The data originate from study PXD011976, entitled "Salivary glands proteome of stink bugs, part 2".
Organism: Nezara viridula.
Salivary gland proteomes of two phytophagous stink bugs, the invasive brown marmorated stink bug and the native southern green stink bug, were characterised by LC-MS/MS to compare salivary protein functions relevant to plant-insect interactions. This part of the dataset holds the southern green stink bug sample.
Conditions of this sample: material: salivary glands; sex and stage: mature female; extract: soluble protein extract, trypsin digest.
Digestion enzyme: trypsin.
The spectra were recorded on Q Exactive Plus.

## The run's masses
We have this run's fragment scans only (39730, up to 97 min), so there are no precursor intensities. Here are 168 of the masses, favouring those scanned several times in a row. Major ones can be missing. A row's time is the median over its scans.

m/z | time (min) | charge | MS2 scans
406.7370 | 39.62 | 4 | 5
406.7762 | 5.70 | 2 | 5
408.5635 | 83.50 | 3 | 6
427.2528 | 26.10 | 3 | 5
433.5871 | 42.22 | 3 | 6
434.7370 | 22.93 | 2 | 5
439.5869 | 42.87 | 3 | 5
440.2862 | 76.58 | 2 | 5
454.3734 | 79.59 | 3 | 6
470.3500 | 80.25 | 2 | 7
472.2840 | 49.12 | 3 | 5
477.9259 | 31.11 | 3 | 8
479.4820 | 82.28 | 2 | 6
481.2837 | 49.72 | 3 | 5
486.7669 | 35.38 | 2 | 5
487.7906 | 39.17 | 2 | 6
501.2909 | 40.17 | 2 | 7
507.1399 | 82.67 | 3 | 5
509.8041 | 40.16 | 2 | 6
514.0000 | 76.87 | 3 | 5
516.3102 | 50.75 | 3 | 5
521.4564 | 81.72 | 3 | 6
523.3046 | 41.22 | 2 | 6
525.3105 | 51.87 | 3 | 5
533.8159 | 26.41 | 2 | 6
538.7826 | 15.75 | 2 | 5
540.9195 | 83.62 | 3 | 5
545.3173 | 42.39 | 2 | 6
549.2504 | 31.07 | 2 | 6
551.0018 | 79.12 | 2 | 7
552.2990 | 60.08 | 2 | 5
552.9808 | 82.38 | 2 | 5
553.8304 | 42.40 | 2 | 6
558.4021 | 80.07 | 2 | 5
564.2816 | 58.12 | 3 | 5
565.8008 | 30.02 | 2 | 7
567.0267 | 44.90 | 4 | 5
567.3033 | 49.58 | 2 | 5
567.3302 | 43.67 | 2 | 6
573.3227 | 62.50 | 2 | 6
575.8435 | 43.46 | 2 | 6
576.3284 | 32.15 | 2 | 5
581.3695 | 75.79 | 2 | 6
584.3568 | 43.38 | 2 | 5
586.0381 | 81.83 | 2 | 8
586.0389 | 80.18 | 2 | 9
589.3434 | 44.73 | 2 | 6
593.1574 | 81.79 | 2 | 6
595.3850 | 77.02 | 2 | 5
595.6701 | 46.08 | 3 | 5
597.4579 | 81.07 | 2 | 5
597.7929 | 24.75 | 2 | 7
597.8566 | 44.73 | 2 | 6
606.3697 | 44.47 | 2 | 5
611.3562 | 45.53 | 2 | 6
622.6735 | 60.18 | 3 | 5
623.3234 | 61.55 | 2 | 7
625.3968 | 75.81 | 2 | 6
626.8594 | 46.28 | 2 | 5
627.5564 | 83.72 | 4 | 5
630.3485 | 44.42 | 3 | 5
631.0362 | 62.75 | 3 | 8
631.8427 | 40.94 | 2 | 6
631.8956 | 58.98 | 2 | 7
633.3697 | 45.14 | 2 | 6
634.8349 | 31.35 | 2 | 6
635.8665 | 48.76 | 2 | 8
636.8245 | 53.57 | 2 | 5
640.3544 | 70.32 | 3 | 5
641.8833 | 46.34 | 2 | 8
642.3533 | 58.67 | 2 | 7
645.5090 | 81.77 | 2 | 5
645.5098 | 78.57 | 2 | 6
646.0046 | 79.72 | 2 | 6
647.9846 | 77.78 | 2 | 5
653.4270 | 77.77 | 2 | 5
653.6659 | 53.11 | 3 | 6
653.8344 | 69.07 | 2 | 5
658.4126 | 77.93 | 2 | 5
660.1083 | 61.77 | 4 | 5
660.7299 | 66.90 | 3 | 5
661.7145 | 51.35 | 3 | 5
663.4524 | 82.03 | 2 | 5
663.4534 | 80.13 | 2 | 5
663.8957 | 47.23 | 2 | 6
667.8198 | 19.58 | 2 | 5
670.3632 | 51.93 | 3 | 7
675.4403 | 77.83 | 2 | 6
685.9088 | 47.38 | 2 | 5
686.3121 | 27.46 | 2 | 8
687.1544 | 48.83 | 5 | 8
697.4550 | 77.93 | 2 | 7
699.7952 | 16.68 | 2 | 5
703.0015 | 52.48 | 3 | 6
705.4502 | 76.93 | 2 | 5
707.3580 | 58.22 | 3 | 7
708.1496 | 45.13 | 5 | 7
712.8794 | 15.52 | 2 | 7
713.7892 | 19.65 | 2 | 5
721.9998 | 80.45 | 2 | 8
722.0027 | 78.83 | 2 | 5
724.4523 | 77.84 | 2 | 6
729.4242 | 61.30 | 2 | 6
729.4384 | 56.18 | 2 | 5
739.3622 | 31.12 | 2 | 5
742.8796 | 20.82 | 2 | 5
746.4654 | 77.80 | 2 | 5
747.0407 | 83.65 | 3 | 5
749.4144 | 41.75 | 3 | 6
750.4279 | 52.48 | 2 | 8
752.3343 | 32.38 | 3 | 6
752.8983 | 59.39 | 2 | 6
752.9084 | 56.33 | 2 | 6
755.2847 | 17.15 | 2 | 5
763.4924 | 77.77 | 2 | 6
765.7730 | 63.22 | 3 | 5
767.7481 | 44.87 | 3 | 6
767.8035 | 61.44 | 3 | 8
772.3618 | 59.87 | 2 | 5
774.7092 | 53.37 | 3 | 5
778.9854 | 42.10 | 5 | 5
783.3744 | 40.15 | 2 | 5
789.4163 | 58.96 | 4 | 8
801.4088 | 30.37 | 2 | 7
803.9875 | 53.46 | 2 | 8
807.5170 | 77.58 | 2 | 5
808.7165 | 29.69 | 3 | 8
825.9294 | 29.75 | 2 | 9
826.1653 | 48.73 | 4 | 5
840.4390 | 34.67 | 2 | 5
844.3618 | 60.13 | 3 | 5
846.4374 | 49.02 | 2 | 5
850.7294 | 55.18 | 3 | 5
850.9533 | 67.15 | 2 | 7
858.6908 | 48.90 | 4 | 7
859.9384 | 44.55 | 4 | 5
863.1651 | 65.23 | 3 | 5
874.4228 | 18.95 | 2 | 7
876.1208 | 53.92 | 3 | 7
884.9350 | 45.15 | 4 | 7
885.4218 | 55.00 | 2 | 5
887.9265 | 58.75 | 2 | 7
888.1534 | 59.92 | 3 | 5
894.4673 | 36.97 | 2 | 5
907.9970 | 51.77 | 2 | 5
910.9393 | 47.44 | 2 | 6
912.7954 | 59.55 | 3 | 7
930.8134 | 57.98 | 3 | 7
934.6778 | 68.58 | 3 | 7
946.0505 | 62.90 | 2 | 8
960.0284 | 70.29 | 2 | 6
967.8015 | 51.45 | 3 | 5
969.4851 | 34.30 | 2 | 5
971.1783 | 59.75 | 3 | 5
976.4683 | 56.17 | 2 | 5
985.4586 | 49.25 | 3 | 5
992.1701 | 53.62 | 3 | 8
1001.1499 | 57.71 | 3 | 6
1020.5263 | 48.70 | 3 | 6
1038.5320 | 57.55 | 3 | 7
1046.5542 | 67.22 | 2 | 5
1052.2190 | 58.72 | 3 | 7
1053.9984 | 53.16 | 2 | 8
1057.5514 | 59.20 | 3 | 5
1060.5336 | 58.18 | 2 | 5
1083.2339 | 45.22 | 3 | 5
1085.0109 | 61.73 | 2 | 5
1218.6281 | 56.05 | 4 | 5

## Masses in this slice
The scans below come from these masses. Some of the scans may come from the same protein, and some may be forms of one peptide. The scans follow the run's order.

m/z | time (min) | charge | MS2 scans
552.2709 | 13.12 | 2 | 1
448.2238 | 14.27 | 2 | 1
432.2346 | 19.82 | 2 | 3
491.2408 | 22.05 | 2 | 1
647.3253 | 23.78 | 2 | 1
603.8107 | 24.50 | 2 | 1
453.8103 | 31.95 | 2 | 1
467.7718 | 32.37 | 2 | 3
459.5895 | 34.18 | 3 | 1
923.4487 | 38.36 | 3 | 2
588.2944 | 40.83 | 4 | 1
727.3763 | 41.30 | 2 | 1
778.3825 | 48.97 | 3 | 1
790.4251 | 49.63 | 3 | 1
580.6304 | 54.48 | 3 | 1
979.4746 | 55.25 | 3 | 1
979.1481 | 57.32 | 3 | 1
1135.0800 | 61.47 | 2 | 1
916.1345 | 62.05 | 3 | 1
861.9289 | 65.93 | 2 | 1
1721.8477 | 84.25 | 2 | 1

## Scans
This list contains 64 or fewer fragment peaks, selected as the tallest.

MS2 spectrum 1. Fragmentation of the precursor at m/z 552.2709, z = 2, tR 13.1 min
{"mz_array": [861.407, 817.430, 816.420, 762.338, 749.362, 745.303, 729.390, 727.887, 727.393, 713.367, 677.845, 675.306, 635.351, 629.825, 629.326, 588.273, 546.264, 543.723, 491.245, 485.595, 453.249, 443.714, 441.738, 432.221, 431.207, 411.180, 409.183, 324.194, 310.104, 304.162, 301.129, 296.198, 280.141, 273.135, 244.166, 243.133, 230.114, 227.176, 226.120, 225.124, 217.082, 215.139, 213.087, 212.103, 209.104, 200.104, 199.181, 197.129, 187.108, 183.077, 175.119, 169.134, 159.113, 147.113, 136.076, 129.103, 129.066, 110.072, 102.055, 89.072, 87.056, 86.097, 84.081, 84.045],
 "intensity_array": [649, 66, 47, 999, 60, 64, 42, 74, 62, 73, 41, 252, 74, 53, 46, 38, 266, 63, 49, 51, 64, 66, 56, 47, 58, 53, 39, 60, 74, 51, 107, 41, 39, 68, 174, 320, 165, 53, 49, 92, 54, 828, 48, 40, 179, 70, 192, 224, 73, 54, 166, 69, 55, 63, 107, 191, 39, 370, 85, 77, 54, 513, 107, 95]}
Possible identities: {"EIVSENQER": "secure"}
Protein: tRNA (cytosine(34)-C(5))-methyltransferase (NEZAVI_LOCUS10191, A0A9P0HFL8)
Ion assignments: 175.12 y1 | 304.16 y2 | 432.22 y3 | 546.26 y4 | 675.31 y5 | 762.34 y6 | 861.41 y7 | 431.21 y7++ | 243.13 b2 | 225.12 b2-H2O | 324.19 b3-H2O | 102.06 a1 | 215.14 a2 | 159.11 int VS-CO | 187.11 int VS | 217.08 int SE | 84.05 immonium E-H2O | 86.10 immonium L/I | 87.06 immonium N

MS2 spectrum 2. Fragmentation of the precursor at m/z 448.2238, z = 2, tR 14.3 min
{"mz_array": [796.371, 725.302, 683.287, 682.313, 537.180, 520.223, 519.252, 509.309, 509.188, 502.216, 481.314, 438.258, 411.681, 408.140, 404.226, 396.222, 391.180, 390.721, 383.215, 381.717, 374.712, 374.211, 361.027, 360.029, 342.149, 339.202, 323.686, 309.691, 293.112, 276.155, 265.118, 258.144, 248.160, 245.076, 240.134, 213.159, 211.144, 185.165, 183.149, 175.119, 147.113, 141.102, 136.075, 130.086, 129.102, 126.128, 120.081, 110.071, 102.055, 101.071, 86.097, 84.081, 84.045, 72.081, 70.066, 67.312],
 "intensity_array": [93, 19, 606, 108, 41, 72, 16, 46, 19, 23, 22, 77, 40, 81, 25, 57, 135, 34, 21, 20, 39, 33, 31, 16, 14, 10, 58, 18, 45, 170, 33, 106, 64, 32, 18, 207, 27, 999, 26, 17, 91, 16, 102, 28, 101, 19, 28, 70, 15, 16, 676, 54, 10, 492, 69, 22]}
Possible identities: {"VIYEDEK": "secure"}
Protein: HIT domain-containing protein (NEZAVI_LOCUS10652, A0A9P0MT72)
Ion assignments: 147.11 y1 | 276.16 y2 | 391.18 y3 | 520.22 y4 | 683.29 y5 | 342.15 y5++ | 796.37 y6 | 213.16 b2 | 129.10 y1-H2O | 130.09 y1-NH3 | 258.14 y2-H2O | 502.22 y4-H2O | 185.17 a2 | 245.08 int ED | 265.12 int YE-CO | 293.11 int YE | 408.14 int YED | 537.18 int YEDE | 72.08 immonium V | 84.05 immonium E-H2O | 84.08 immonium K-NH3 | 86.10 immonium L/I | 102.06 immonium E | 136.08 immonium Y

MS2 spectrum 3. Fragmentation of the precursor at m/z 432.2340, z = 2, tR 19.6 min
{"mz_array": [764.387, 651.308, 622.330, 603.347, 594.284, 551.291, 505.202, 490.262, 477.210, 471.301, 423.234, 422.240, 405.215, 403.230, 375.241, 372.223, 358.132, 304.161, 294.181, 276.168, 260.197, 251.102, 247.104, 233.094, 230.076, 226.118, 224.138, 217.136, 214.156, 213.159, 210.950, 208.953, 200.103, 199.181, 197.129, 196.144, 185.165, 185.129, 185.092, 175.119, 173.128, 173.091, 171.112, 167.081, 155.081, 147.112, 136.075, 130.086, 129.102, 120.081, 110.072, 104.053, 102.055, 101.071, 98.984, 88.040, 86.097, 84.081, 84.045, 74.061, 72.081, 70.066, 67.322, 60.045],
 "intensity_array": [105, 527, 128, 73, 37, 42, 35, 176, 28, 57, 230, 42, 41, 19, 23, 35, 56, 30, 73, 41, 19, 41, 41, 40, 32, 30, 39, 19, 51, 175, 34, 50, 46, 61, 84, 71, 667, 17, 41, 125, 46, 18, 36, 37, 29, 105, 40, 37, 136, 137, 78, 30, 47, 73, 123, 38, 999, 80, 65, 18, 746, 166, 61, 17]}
Possible identities: {"VLGGDQFK": "secure"}
Protein: Uncharacterized protein (NEZAVI_LOCUS1616, A0A9P0E5B2)
Ion assignments: 147.11 y1 | 294.18 y2 | 422.24 y3 | 594.28 y5 | 651.31 y6 | 764.39 y7 | 213.16 b2 | 129.10 y1-H2O | 130.09 y1-NH3 | 276.17 y2-H2O | 405.22 y3-NH3 | 185.17 a2 | 423.23 p-H2O++ | 171.11 int LG | 230.08 int GGD | 358.13 int GGDQ | 72.08 immonium V | 84.05 immonium Q-NH3 | 84.08 immonium K-NH3 | 86.10 immonium L/I | 88.04 immonium D | 101.07 immonium Q | 120.08 immonium F

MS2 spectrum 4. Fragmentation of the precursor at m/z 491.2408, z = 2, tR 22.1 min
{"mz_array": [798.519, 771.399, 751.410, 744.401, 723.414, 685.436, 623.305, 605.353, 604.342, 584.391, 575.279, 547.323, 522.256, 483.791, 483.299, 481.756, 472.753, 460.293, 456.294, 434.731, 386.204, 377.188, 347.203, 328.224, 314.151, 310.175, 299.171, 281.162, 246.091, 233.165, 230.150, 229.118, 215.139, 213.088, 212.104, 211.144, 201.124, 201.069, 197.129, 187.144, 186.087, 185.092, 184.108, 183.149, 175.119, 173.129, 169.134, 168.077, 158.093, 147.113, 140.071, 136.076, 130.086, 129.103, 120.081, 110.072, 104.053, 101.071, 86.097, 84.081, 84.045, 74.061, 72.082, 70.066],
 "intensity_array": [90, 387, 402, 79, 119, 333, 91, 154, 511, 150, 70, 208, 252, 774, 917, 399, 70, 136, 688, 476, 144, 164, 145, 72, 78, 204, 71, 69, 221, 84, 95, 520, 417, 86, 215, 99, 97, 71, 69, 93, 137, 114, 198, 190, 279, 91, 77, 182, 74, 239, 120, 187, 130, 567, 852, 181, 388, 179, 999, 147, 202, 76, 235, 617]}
Possible identities: {"MNITPDYK": "secure"}
Protein: 28S ribosomal protein S18c, mitochondrial (NEZAVI_LOCUS6560, A0A9P0H6T9)
Ion assignments: 147.11 y1 | 310.18 y2 | 522.26 y4 | 623.31 y5 | 246.09 b2 | 129.10 y1-H2O | 130.09 y1-NH3 | 70.07 immonium P | 74.06 immonium T | 84.08 immonium K-NH3 | 86.10 immonium L/I | 104.05 immonium M | 136.08 immonium Y
Apparently also in the isolation window: QTFGSLTAR/2 at m/z 490.76, with 175.12 y1 | 347.20 y3 | 547.32 y5 | 604.34 y6 | 751.41 y7

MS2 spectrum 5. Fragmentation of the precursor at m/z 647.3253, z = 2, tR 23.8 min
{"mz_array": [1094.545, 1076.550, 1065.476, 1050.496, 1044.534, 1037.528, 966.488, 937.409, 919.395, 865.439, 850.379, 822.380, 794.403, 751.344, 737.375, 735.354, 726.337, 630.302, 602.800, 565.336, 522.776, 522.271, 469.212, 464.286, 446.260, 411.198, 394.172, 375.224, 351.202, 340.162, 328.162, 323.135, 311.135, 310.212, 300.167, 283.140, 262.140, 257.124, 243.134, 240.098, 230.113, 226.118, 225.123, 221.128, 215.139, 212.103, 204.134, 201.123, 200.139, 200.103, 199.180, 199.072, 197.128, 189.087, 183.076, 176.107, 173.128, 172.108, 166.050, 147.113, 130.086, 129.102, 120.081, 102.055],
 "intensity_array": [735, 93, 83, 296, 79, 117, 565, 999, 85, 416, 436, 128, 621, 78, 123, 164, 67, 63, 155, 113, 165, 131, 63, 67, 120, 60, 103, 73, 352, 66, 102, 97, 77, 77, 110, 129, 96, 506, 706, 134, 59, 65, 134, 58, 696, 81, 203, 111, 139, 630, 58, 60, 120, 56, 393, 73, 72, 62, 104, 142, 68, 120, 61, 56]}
Possible identities: {"AQGATAGGDTIFGK": "secure"}
Protein: HIT domain-containing protein (NEZAVI_LOCUS10652, A0A9P0MT72)
Ion assignments: 147.11 y1 | 204.13 y2 | 351.20 y3 | 464.29 y4 | 565.34 y5 | 737.38 y7 | 794.40 y8 | 865.44 y9 | 966.49 y10 | 1037.53 y11 | 1094.55 y12 | 200.10 b2 | 257.12 b3 | 328.16 b4 | 129.10 y1-H2O | 130.09 y1-NH3 | 602.80 y13-H2O++ | 183.08 b2-NH3 | 240.10 b3-NH3 | 311.14 b4-NH3 | 411.20 b5-H2O | 172.11 a2 | 300.17 a4 | 197.13 int TI-H2O | 212.10 int GAT-H2O | 215.14 int TI | 230.11 int GAT | 120.08 immonium F

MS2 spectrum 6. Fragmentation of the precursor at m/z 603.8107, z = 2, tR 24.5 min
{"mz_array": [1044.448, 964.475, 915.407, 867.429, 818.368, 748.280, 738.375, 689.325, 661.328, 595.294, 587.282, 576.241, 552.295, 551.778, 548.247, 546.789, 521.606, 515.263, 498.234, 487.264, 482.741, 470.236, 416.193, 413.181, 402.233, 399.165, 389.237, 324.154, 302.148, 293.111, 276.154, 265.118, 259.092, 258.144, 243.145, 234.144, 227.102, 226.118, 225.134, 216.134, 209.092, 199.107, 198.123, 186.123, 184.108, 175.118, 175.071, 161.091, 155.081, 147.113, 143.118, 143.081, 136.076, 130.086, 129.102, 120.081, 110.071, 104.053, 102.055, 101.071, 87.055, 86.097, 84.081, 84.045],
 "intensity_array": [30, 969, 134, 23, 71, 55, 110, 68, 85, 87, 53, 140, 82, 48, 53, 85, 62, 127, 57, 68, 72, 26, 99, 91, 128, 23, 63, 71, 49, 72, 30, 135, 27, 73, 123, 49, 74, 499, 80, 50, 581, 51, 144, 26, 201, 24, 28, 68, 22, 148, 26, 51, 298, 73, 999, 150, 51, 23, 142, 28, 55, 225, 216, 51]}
Possible identities: {"NKPEWYLEK": "secure"}
Protein: Uncharacterized protein (NEZAVI_LOCUS1616, A0A9P0E5B2)
Ion assignments: 147.11 y1 | 276.15 y2 | 389.24 y3 | 552.30 y4 | 738.38 y5 | 867.43 y6 | 964.48 y7 | 482.74 y7++ | 546.79 y8++ | 243.15 b2 | 129.10 y1-H2O | 130.09 y1-NH3 | 258.14 y2-H2O | 225.13 b2-H2O | 226.12 b2-NH3 | 87.06 a1 | 595.29 p-NH3++ | 413.18 int PEW | 576.24 int PEWY | 689.33 int PEWYL | 818.37 int PEWYLE | 84.05 immonium E-H2O | 84.08 immonium K-NH3 | 86.10 immonium L/I | 102.06 immonium E | 136.08 immonium Y

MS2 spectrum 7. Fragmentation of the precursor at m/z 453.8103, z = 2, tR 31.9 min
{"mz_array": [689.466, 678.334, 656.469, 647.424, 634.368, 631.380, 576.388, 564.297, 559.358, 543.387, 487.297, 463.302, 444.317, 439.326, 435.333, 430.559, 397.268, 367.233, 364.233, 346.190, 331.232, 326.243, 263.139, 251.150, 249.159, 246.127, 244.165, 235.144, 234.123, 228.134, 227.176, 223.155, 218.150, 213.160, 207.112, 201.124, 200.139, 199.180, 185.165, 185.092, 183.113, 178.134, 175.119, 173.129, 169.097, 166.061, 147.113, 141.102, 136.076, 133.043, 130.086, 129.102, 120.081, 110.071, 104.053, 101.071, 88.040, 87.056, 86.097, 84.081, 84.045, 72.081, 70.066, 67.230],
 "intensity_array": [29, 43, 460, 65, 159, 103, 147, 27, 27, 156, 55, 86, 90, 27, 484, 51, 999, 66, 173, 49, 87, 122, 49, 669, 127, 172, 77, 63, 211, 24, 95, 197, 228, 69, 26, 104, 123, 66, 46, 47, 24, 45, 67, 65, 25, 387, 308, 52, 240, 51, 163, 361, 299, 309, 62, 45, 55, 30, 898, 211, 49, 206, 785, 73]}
Possible identities: {"IHLVLLAK": "secure"}
Protein: Uncharacterized protein (NEZAVI_LOCUS1616, A0A9P0E5B2)
Ion assignments: 147.11 y1 | 218.15 y2 | 331.23 y3 | 444.32 y4 | 543.39 y5 | 656.47 y6 | 397.27 y7++ | 251.15 b2 | 364.23 b3 | 463.30 b4 | 576.39 b5 | 689.47 b6 | 129.10 y1-H2O | 130.09 y1-NH3 | 200.14 y2-H2O | 201.12 y2-NH3 | 223.16 a2 | 185.17 int LV-CO | 199.18 int LL-CO | 213.16 int LV | 227.18 int LL | 326.24 int LVL | 439.33 int LVLL | 72.08 immonium V | 84.08 immonium K-NH3 | 86.10 immonium L/I | 110.07 immonium H

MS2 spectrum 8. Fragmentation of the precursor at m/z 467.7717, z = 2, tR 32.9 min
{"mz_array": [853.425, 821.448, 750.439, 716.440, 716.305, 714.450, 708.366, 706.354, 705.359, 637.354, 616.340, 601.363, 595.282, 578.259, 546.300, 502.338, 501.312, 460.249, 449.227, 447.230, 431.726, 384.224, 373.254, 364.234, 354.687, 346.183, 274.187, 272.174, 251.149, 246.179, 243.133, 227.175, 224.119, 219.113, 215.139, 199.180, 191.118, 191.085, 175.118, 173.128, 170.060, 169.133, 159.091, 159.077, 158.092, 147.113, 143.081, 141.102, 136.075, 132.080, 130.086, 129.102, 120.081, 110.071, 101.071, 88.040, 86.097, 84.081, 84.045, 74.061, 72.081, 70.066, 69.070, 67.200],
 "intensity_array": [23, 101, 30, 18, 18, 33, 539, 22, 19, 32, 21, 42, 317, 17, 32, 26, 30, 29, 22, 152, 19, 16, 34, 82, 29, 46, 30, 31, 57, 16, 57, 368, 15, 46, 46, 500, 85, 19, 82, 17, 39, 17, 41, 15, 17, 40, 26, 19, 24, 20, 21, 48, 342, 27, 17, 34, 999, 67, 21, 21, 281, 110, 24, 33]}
Possible identities: {"ILIEGFSR": "probable"}
Protein: Uncharacterized protein (NEZAVI_LOCUS1616, A0A9P0E5B2)
Ion assignments: 175.12 y1 | 595.28 y5 | 708.37 y6 | 354.69 y6++ | 821.45 y7 | 227.18 b2 | 158.09 y1-NH3 | 578.26 y5-NH3 | 199.18 a2 | 215.14 int IE-CO | 243.13 int IE | 84.05 immonium E-H2O | 86.10 immonium L/I | 120.08 immonium F

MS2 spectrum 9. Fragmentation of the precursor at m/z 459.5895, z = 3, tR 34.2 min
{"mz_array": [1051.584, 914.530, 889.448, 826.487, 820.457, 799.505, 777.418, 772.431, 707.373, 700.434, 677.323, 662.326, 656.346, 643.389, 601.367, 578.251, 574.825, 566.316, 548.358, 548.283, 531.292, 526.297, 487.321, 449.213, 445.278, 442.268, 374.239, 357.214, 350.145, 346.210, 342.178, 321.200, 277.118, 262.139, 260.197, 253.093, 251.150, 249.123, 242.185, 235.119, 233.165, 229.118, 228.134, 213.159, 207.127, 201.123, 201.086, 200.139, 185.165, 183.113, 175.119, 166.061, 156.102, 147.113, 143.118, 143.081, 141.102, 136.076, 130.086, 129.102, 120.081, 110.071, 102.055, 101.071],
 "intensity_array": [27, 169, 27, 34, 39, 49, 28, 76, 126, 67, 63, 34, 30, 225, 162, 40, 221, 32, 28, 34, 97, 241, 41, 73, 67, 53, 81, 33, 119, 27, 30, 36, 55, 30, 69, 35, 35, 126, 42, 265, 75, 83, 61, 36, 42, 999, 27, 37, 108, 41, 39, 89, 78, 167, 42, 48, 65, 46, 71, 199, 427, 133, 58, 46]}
Possible identities: {"DIPHDVVNINLK": "secure"}
Protein: Uncharacterized protein (NEZAVI_LOCUS1616, A0A9P0E5B2)
Ion assignments: 147.11 y1 | 260.20 y2 | 374.24 y3 | 487.32 y4 | 601.37 y5 | 700.43 y6 | 799.51 y7 | 914.53 y8 | 1051.58 y9 | 526.30 y9++ | 574.83 y10++ | 229.12 b2 | 578.25 b5 | 677.32 b6 | 129.10 y1-H2O | 130.09 y1-NH3 | 242.19 y2-H2O | 357.21 y3-NH3 | 566.32 y10-NH3++ | 201.12 a2 | 200.14 int NI-CO | 228.13 int NI | 235.12 int PH | 253.09 int HD | 342.18 int NIN | 350.15 int PHD | 449.21 int PHDV | 548.28 int PHDVV | 662.33 int PHDVVN | 110.07 immonium H

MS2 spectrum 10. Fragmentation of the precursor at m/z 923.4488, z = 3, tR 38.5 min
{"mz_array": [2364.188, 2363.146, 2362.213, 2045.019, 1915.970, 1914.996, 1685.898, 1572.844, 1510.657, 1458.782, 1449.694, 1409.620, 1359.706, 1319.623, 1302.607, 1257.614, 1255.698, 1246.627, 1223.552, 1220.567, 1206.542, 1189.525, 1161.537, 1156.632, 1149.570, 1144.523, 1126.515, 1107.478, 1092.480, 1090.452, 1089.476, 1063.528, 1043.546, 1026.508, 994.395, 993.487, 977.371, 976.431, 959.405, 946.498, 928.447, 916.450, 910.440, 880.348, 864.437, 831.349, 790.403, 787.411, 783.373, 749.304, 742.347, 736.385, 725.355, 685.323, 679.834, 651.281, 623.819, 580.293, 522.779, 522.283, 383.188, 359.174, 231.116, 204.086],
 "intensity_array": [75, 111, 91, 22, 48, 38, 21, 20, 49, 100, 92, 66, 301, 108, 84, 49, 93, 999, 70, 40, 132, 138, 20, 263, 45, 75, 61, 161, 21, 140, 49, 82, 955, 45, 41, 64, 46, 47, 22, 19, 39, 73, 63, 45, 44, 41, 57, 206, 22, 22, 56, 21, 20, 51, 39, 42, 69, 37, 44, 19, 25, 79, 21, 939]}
Possible identities: none found

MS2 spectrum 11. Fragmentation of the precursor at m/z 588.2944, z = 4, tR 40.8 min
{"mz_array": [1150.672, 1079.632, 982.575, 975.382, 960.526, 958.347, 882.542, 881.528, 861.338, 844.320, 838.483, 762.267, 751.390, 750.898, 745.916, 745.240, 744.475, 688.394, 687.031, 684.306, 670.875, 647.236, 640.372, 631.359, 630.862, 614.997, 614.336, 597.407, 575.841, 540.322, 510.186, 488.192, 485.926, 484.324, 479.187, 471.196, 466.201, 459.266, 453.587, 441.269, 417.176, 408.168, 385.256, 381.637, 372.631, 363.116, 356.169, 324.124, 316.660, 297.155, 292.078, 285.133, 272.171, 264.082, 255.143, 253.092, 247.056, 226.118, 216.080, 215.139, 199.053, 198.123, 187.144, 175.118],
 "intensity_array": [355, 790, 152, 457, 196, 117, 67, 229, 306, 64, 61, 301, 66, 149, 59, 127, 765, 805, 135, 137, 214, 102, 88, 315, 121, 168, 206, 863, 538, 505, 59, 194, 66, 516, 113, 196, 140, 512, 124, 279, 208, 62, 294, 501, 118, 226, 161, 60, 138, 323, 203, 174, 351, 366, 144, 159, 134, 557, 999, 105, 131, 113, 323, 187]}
Possible identities: {"C(+57.02)MAFHDVNPQAPTHFLVIPR": "secure"}
Protein: HIT domain-containing protein (NEZAVI_LOCUS10652, A0A9P0MT72)
Ion assignments: 175.12 y1 | 272.17 y2 | 385.26 y3 | 484.32 y4 | 597.41 y5 | 744.48 y6 | 881.53 y7 | 441.27 y7++ | 982.58 y8 | 1079.63 y9 | 540.32 y9++ | 1150.67 y10 | 575.84 y10++ | 688.39 y12++ | 459.27 y12+++ | 614.34 y16+++ | 687.03 y18+++ | 292.08 b2 | 363.12 b3 | 510.19 b4 | 647.24 b5 | 324.12 b5++ | 762.27 b6 | 381.64 b6++ | 861.34 b7 | 975.38 b8 | 488.19 b8++ | 255.14 y2-NH3 | 630.86 y11-H2O++ | 631.36 y11-NH3++ | 372.63 b6-H2O++ | 958.35 b8-NH3 | 479.19 b8-H2O++ | 264.08 a2 | 198.12 int PQ-CO | 226.12 int PQ | 253.09 int HD | 285.13 int FH | 297.16 int PQA | 356.17 int AFH | 466.20 int HDVN | 471.20 int AFHD

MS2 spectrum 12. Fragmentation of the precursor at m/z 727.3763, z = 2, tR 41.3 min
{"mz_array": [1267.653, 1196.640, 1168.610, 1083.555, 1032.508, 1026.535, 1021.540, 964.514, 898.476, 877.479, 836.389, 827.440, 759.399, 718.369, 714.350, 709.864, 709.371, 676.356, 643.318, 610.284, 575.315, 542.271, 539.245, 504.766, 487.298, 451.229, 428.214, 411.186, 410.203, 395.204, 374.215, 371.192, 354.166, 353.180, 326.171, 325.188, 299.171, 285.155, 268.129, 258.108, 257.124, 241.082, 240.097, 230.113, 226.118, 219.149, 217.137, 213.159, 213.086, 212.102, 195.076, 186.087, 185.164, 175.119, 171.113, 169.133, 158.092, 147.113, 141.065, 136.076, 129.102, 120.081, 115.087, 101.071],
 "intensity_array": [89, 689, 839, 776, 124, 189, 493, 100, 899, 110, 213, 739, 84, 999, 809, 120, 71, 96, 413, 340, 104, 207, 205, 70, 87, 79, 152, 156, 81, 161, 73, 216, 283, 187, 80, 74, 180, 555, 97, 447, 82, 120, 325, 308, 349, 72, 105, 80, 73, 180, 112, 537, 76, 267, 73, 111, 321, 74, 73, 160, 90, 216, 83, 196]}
Possible identities: {"QELGQALATFGYR": "secure"}
Protein: EF-hand domain-containing protein (NEZAVI_LOCUS4505, A0A9P0H467)
Ion assignments: 175.12 y1 | 395.20 y3 | 542.27 y4 | 643.32 y5 | 714.35 y6 | 827.44 y7 | 898.48 y8 | 1026.54 y9 | 1083.56 y10 | 1196.64 y11 | 258.11 b2 | 371.19 b3 | 428.21 b4 | 158.09 y1-NH3 | 504.77 y9-H2O++ | 240.10 b2-H2O | 241.08 b2-NH3 | 353.18 b3-H2O | 354.17 b3-NH3 | 410.20 b4-H2O | 411.19 b4-NH3 | 539.25 b5-NH3 | 610.28 b6-NH3 | 101.07 a1 | 230.11 a2 | 718.37 p-H2O++ | 171.11 int LG | 186.09 int GQ | 257.12 int GQA | 299.17 int LGQ | 120.08 immonium F | 136.08 immonium Y
Apparently also in the isolation window: MLFSHPADFTPVC(+57.02)TTELGR/3 at m/z 727.01, with 575.32 y5 | 676.36 y6 | 836.39 y7 | 1032.51 y9

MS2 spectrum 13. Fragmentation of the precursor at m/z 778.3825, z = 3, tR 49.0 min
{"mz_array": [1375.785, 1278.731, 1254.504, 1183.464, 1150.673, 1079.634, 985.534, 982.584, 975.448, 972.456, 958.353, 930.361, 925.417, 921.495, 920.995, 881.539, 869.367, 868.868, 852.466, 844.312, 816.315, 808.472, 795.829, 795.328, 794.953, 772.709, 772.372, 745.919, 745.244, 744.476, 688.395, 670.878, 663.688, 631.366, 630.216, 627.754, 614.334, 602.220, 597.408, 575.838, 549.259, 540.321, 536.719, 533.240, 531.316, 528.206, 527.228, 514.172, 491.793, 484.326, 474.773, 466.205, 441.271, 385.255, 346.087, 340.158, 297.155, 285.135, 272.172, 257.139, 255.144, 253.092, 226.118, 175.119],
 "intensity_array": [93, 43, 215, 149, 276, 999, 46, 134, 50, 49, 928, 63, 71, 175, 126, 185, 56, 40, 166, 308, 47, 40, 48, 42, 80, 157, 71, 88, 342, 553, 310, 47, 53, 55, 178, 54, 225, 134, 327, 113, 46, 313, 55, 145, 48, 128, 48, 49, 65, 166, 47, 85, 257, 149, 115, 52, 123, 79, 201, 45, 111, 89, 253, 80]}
Relative to scan 11, this peptide measures about 17.02 Da lighter. The peaks in common include that scan's y7, y7++, y8, y9, y9++, y10, y10++ and y12++. Shifted by that mass: that scan's b3 to 346.09, b5 to 630.22, b6 to 745.24, b7 to 844.31, b8 to 958.35.
Possible identities: {"C(+39.99)MAFHDVNPQAPTHFLVIPR": "favoured"}
Protein: HIT domain-containing protein (NEZAVI_LOCUS10652, A0A9P0MT72), if the peptide is right
Ion assignments: 175.12 y1 | 272.17 y2 | 385.26 y3 | 484.33 y4 | 597.41 y5 | 744.48 y6 | 881.54 y7 | 441.27 y7++ | 982.58 y8 | 491.79 y8++ | 1079.63 y9 | 540.32 y9++ | 1150.67 y10 | 575.84 y10++ | 1278.73 y11 | 1375.79 y12 | 688.40 y12++ | 794.95 y14++ | 852.47 y15++ | 921.00 y16++ | 346.09 b3 | 630.22 b5 | 745.24 b6 | 844.31 b7 | 958.35 b8 | 528.21 b9++ | 1183.46 b10 | 1254.50 b11 | 627.75 b11++ | 795.33 b14++ | 868.87 b15++ | 925.42 b16++ | 255.14 y2-NH3 | 531.32 y9-H2O++ | 602.22 a5 | 816.32 a7 | 930.36 a8 | 772.37 p-H2O+++ | 772.71 p-NH3+++ | 226.12 int PQ | 253.09 int HD | 257.14 int FH-CO | 285.14 int FH | 297.16 int PQA | 340.16 int NPQ | 466.21 int HDVN | 795.83 b14++ isotope | 869.37 b15++ isotope | 921.50 y16++ isotope

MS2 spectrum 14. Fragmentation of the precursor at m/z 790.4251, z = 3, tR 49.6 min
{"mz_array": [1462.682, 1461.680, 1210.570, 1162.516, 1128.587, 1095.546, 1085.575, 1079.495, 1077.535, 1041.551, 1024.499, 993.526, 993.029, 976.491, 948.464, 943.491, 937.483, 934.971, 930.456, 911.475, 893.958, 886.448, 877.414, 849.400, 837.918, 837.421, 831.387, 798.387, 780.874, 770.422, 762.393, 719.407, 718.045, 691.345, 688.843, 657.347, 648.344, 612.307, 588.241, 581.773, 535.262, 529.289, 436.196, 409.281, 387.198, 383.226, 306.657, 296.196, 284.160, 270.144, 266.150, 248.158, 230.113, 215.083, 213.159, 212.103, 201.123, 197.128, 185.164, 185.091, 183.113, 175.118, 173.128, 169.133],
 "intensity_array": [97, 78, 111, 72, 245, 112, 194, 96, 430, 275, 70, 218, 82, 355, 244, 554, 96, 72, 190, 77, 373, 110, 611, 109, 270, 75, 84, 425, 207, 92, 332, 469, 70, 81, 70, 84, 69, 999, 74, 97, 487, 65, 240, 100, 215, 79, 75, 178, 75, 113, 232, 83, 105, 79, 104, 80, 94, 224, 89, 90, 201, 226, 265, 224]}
Possible identities: {"LSSPVVLIVNHDASSMPNFITK": "secure"}
Protein: tRNA (cytosine(34)-C(5))-methyltransferase (NEZAVI_LOCUS10191, A0A9P0HFL8)
Ion assignments: 248.16 y2 | 719.41 y6 | 937.48 y8 | 1024.50 y9 | 1095.55 y10 | 1210.57 y11 | 1461.68 y13 | 780.87 y14++ | 837.42 y15++ | 893.96 y16++ | 943.49 y17++ | 993.03 y18++ | 1041.55 y19++ | 1128.59 y21++ | 201.12 b2 | 1077.54 y10-H2O | 934.97 y17-NH3++ | 183.11 b2-H2O | 270.14 b3-H2O | 173.13 a2 | 266.15 int SPV-H2O | 284.16 int SPV | 296.20 int PVV | 383.23 int SPVV | 409.28 int PVVL | 1462.68 y13 isotope
Apparently also in the isolation window: EFSKEEVVMTLTVDNIVC(+57.02)TR/3 at m/z 790.73, with 175.12 y1 | 436.20 y3 | 535.26 y4 | 648.34 y5 | 762.39 y6 | 849.40 b7 | 877.41 y7 | 948.46 b8 | 976.49 y8

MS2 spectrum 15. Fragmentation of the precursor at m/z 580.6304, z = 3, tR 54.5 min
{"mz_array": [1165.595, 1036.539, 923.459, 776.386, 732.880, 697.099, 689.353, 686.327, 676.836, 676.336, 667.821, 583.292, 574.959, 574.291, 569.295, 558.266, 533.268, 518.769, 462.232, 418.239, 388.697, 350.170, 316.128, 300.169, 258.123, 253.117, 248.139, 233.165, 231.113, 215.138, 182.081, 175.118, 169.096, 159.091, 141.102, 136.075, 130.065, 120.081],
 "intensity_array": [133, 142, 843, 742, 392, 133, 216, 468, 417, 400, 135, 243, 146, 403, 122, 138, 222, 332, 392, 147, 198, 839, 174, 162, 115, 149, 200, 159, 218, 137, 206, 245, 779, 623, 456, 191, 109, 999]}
Possible identities: {"QFLWEIFSGVDKDR": "secure"}
Protein: EF-hand domain-containing protein (NEZAVI_LOCUS4505, A0A9P0H467)
Ion assignments: 175.12 y1 | 418.24 y3 | 533.27 y4 | 689.35 y6 | 776.39 y7 | 388.70 y7++ | 923.46 y8 | 462.23 y8++ | 1036.54 y9 | 518.77 y9++ | 1165.60 y10 | 583.29 y10++ | 676.34 y11++ | 732.88 y12++ | 574.29 y10-H2O++ | 667.82 y11-NH3++ | 258.12 b2-H2O | 558.27 b4-NH3 | 686.33 b5-H2O | 248.14 a2 | 574.96 p-NH3+++ | 300.17 int LW | 316.13 int WE | 120.08 immonium F | 159.09 immonium W | 676.84 y11++ isotope

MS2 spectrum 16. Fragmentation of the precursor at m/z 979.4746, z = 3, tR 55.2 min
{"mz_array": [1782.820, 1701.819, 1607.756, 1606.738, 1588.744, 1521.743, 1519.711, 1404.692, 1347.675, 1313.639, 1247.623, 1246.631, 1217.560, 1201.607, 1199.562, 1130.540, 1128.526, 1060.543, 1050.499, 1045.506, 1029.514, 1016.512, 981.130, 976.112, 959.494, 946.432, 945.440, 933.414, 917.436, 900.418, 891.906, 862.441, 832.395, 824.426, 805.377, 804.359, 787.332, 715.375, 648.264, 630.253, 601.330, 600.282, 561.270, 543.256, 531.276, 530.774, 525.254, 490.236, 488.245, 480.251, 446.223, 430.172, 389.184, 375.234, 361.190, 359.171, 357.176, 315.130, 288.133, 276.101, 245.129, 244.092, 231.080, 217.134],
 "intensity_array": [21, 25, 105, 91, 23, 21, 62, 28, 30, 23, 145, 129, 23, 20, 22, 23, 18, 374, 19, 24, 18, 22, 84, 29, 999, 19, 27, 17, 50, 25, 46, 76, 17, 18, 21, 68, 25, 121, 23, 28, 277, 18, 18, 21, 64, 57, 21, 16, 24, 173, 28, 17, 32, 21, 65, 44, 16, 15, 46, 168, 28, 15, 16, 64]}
Possible identities: {"SGMITANELQTALSN(+0.98)GTWTPFNPETVR": "probable"}
Protein: EF-hand domain-containing protein (NEZAVI_LOCUS4505, A0A9P0H467)
Ion assignments: 375.23 y3 | 601.33 y5 | 715.38 y6 | 862.44 y7 | 959.49 y8 | 480.25 y8++ | 1060.54 y9 | 530.77 y9++ | 1246.63 y10 | 1347.68 y11 | 1404.69 y12 | 1519.71 y13 | 1606.74 y14 | 276.10 b3 | 389.18 b4 | 490.24 b5 | 561.27 b6 | 804.36 b8 | 917.44 b9 | 1045.51 b10 | 1217.56 b12 | 1588.74 y14-H2O | 1701.82 y15-H2O | 543.26 b6-H2O | 787.33 b8-NH3 | 900.42 b9-NH3 | 1128.53 b11-H2O | 1199.56 b12-H2O | 1313.64 b13-NH3 | 361.19 a4 | 217.13 int PF-CO | 244.09 int NE | 245.13 int PF | 288.13 int TW | 315.13 int ANE | 357.18 int NEL | 359.17 int PFN | 531.28 y9++ isotope | 1247.62 y10 isotope

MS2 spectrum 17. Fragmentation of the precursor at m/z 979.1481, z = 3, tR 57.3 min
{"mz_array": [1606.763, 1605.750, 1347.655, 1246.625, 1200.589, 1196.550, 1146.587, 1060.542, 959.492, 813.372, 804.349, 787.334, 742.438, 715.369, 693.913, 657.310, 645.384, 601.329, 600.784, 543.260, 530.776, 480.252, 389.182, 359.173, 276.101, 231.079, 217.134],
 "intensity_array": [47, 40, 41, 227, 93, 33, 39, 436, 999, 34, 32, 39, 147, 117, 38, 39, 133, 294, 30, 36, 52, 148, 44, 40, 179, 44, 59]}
Compared with scan 16, this peptide measures about 0.98 Da lighter. Recurring here: that scan's y5, y6, y8, y8++, y9, y9++, y10 and y11. Shifted by that mass: that scan's y14 to 1605.75.
Possible identities: {"SGMITANELQTALSNGTWTPFNPETVR": "probable"}
Protein: EF-hand domain-containing protein (NEZAVI_LOCUS4505, A0A9P0H467)
Ion assignments: 601.33 y5 | 715.37 y6 | 959.49 y8 | 480.25 y8++ | 1060.54 y9 | 530.78 y9++ | 1246.63 y10 | 1347.66 y11 | 1605.75 y14 | 276.10 b3 | 389.18 b4 | 804.35 b8 | 543.26 b6-H2O | 657.31 b7-H2O | 787.33 b8-NH3 | 359.17 int PFN | 1606.76 y14 isotope

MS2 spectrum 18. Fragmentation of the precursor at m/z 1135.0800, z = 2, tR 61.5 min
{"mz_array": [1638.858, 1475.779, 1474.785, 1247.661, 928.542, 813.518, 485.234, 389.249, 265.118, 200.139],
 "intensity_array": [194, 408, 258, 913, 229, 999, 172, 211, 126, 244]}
Possible identities: {"NIQEFYNIDGFDPTLLLTR": "probable"}
Protein: tRNA (cytosine(34)-C(5))-methyltransferase (NEZAVI_LOCUS10191, A0A9P0HFL8)
Ion assignments: 389.25 y3 | 813.52 y7 | 928.54 y8 | 1247.66 y11 | 1474.79 y13 | 485.23 b4 | 200.14 a2 | 1475.78 y13 isotope

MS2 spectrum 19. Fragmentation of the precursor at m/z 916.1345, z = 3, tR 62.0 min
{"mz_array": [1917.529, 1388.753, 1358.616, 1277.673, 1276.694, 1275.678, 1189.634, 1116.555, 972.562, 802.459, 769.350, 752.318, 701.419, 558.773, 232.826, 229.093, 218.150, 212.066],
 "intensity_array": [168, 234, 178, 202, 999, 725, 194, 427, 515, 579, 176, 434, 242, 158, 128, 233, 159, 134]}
Possible identities: {"NNSPENISIFNQISSEGLTAVELAAK": "probable"}
Protein: Uncharacterized protein (NEZAVI_LOCUS11445, A0A9P0MPP6)
Ion assignments: 218.15 y2 | 701.42 y7 | 802.46 y8 | 972.56 y10 | 1275.68 y13 | 1388.75 y14 | 229.09 b2 | 769.35 b7 | 1358.62 b12 | 212.07 b2-NH3 | 752.32 b7-NH3

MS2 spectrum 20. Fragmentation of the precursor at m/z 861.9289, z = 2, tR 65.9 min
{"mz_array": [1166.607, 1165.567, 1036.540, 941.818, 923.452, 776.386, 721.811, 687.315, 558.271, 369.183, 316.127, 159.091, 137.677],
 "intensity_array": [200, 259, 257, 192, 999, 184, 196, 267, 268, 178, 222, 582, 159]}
Against scan 15, the neutral mass is about 17.03 Da lighter. Shared peaks include that scan's y7, y8 and y9.
Possible identities: {"(-17.03)-QFLWEIFSGVDKDR": "probable"}
Protein: EF-hand domain-containing protein (NEZAVI_LOCUS4505, A0A9P0H467)
Ion assignments: 776.39 y7 | 923.45 y8 | 1036.54 y9 | 1165.57 y10 | 558.27 b4 | 687.32 b5 | 316.13 int WE | 159.09 immonium W

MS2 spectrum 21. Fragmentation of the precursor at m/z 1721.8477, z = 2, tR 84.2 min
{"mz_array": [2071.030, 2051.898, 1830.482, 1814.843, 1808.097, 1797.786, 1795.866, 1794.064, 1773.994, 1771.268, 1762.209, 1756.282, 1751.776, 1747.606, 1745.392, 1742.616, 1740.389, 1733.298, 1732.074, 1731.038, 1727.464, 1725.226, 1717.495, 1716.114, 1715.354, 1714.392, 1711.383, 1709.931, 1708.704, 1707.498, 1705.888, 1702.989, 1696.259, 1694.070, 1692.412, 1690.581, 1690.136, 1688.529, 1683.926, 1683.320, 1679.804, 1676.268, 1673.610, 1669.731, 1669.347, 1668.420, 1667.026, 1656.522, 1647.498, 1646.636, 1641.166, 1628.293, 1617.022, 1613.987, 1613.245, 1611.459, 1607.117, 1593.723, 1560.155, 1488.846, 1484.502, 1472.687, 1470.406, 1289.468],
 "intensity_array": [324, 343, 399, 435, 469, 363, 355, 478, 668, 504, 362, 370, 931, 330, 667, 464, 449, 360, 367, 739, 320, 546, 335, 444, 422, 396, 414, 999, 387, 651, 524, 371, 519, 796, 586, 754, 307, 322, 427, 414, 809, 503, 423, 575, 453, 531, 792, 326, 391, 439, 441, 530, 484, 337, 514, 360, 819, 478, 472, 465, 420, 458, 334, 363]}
Possible identities: no confident match

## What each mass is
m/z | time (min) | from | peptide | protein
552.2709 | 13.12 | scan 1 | EIVSENQER | tRNA (cytosine(34)-C(5))-methyltransferase (A0A9P0HFL8)
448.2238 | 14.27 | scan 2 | VIYEDEK | HIT domain-containing protein (A0A9P0MT72)
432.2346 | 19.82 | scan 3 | VLGGDQFK | Uncharacterized protein (A0A9P0E5B2)
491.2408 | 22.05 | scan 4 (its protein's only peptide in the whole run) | MNITPDYK | 28S ribosomal protein S18c, mitochondrial (A0A9P0H6T9) (rests on one peptide)
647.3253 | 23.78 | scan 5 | AQGATAGGDTIFGK | HIT domain-containing protein (A0A9P0MT72)
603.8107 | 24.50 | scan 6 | NKPEWYLEK | Uncharacterized protein (A0A9P0E5B2)
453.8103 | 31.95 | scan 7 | IHLVLLAK | Uncharacterized protein (A0A9P0E5B2)
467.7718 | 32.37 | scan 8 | ILIEGFSR | Uncharacterized protein (A0A9P0E5B2)
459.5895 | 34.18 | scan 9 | DIPHDVVNINLK | Uncharacterized protein (A0A9P0E5B2)
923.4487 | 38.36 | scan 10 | unknown | -
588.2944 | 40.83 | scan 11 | C(+57.02)MAFHDVNPQAPTHFLVIPR | HIT domain-containing protein (A0A9P0MT72)
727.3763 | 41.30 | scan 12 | QELGQALATFGYR | EF-hand domain-containing protein (A0A9P0H467)
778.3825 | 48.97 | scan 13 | C(+39.99)MAFHDVNPQAPTHFLVIPR (uncertain) | HIT domain-containing protein (A0A9P0MT72), if the peptide is right
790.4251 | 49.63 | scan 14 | LSSPVVLIVNHDASSMPNFITK | tRNA (cytosine(34)-C(5))-methyltransferase (A0A9P0HFL8)
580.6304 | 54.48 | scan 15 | QFLWEIFSGVDKDR | EF-hand domain-containing protein (A0A9P0H467)
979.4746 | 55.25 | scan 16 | SGMITANELQTALSN(+0.98)GTWTPFNPETVR | EF-hand domain-containing protein (A0A9P0H467)
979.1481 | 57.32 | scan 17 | SGMITANELQTALSNGTWTPFNPETVR | EF-hand domain-containing protein (A0A9P0H467)
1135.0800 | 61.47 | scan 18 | NIQEFYNIDGFDPTLLLTR | tRNA (cytosine(34)-C(5))-methyltransferase (A0A9P0HFL8)
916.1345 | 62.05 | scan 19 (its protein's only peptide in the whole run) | NNSPENISIFNQISSEGLTAVELAAK | Uncharacterized protein (A0A9P0MPP6) (rests on one peptide)
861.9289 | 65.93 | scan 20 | (-17.03)-QFLWEIFSGVDKDR | EF-hand domain-containing protein (A0A9P0H467)
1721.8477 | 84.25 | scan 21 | unknown | -

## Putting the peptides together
- Scans 1, 14 and 18: 3 peptides of tRNA (cytosine(34)-C(5))-methyltransferase (NEZAVI_LOCUS10191, A0A9P0HFL8). These scans cover residues 222-243, 471-489 and 507-515 of its 664 residues.
- Scans 2, 5 and 11: 3 peptides of HIT domain-containing protein (NEZAVI_LOCUS10652, A0A9P0MT72). These scans cover residues 39-52 and 62-88 of its 157 residues. Scan 13 may belong here too.
- Scans 3, 6, 7, 8 and 9: 5 peptides of Uncharacterized protein (NEZAVI_LOCUS1616, A0A9P0E5B2). These scans cover residues 34-62, 110-117 and 182-189 of its 240 residues.
- Scans 12, 15, 16, 17 and 20: 3 peptides of EF-hand domain-containing protein (NEZAVI_LOCUS4505, A0A9P0H467). These scans cover residues 12-52 and 99-111 of its 178 residues.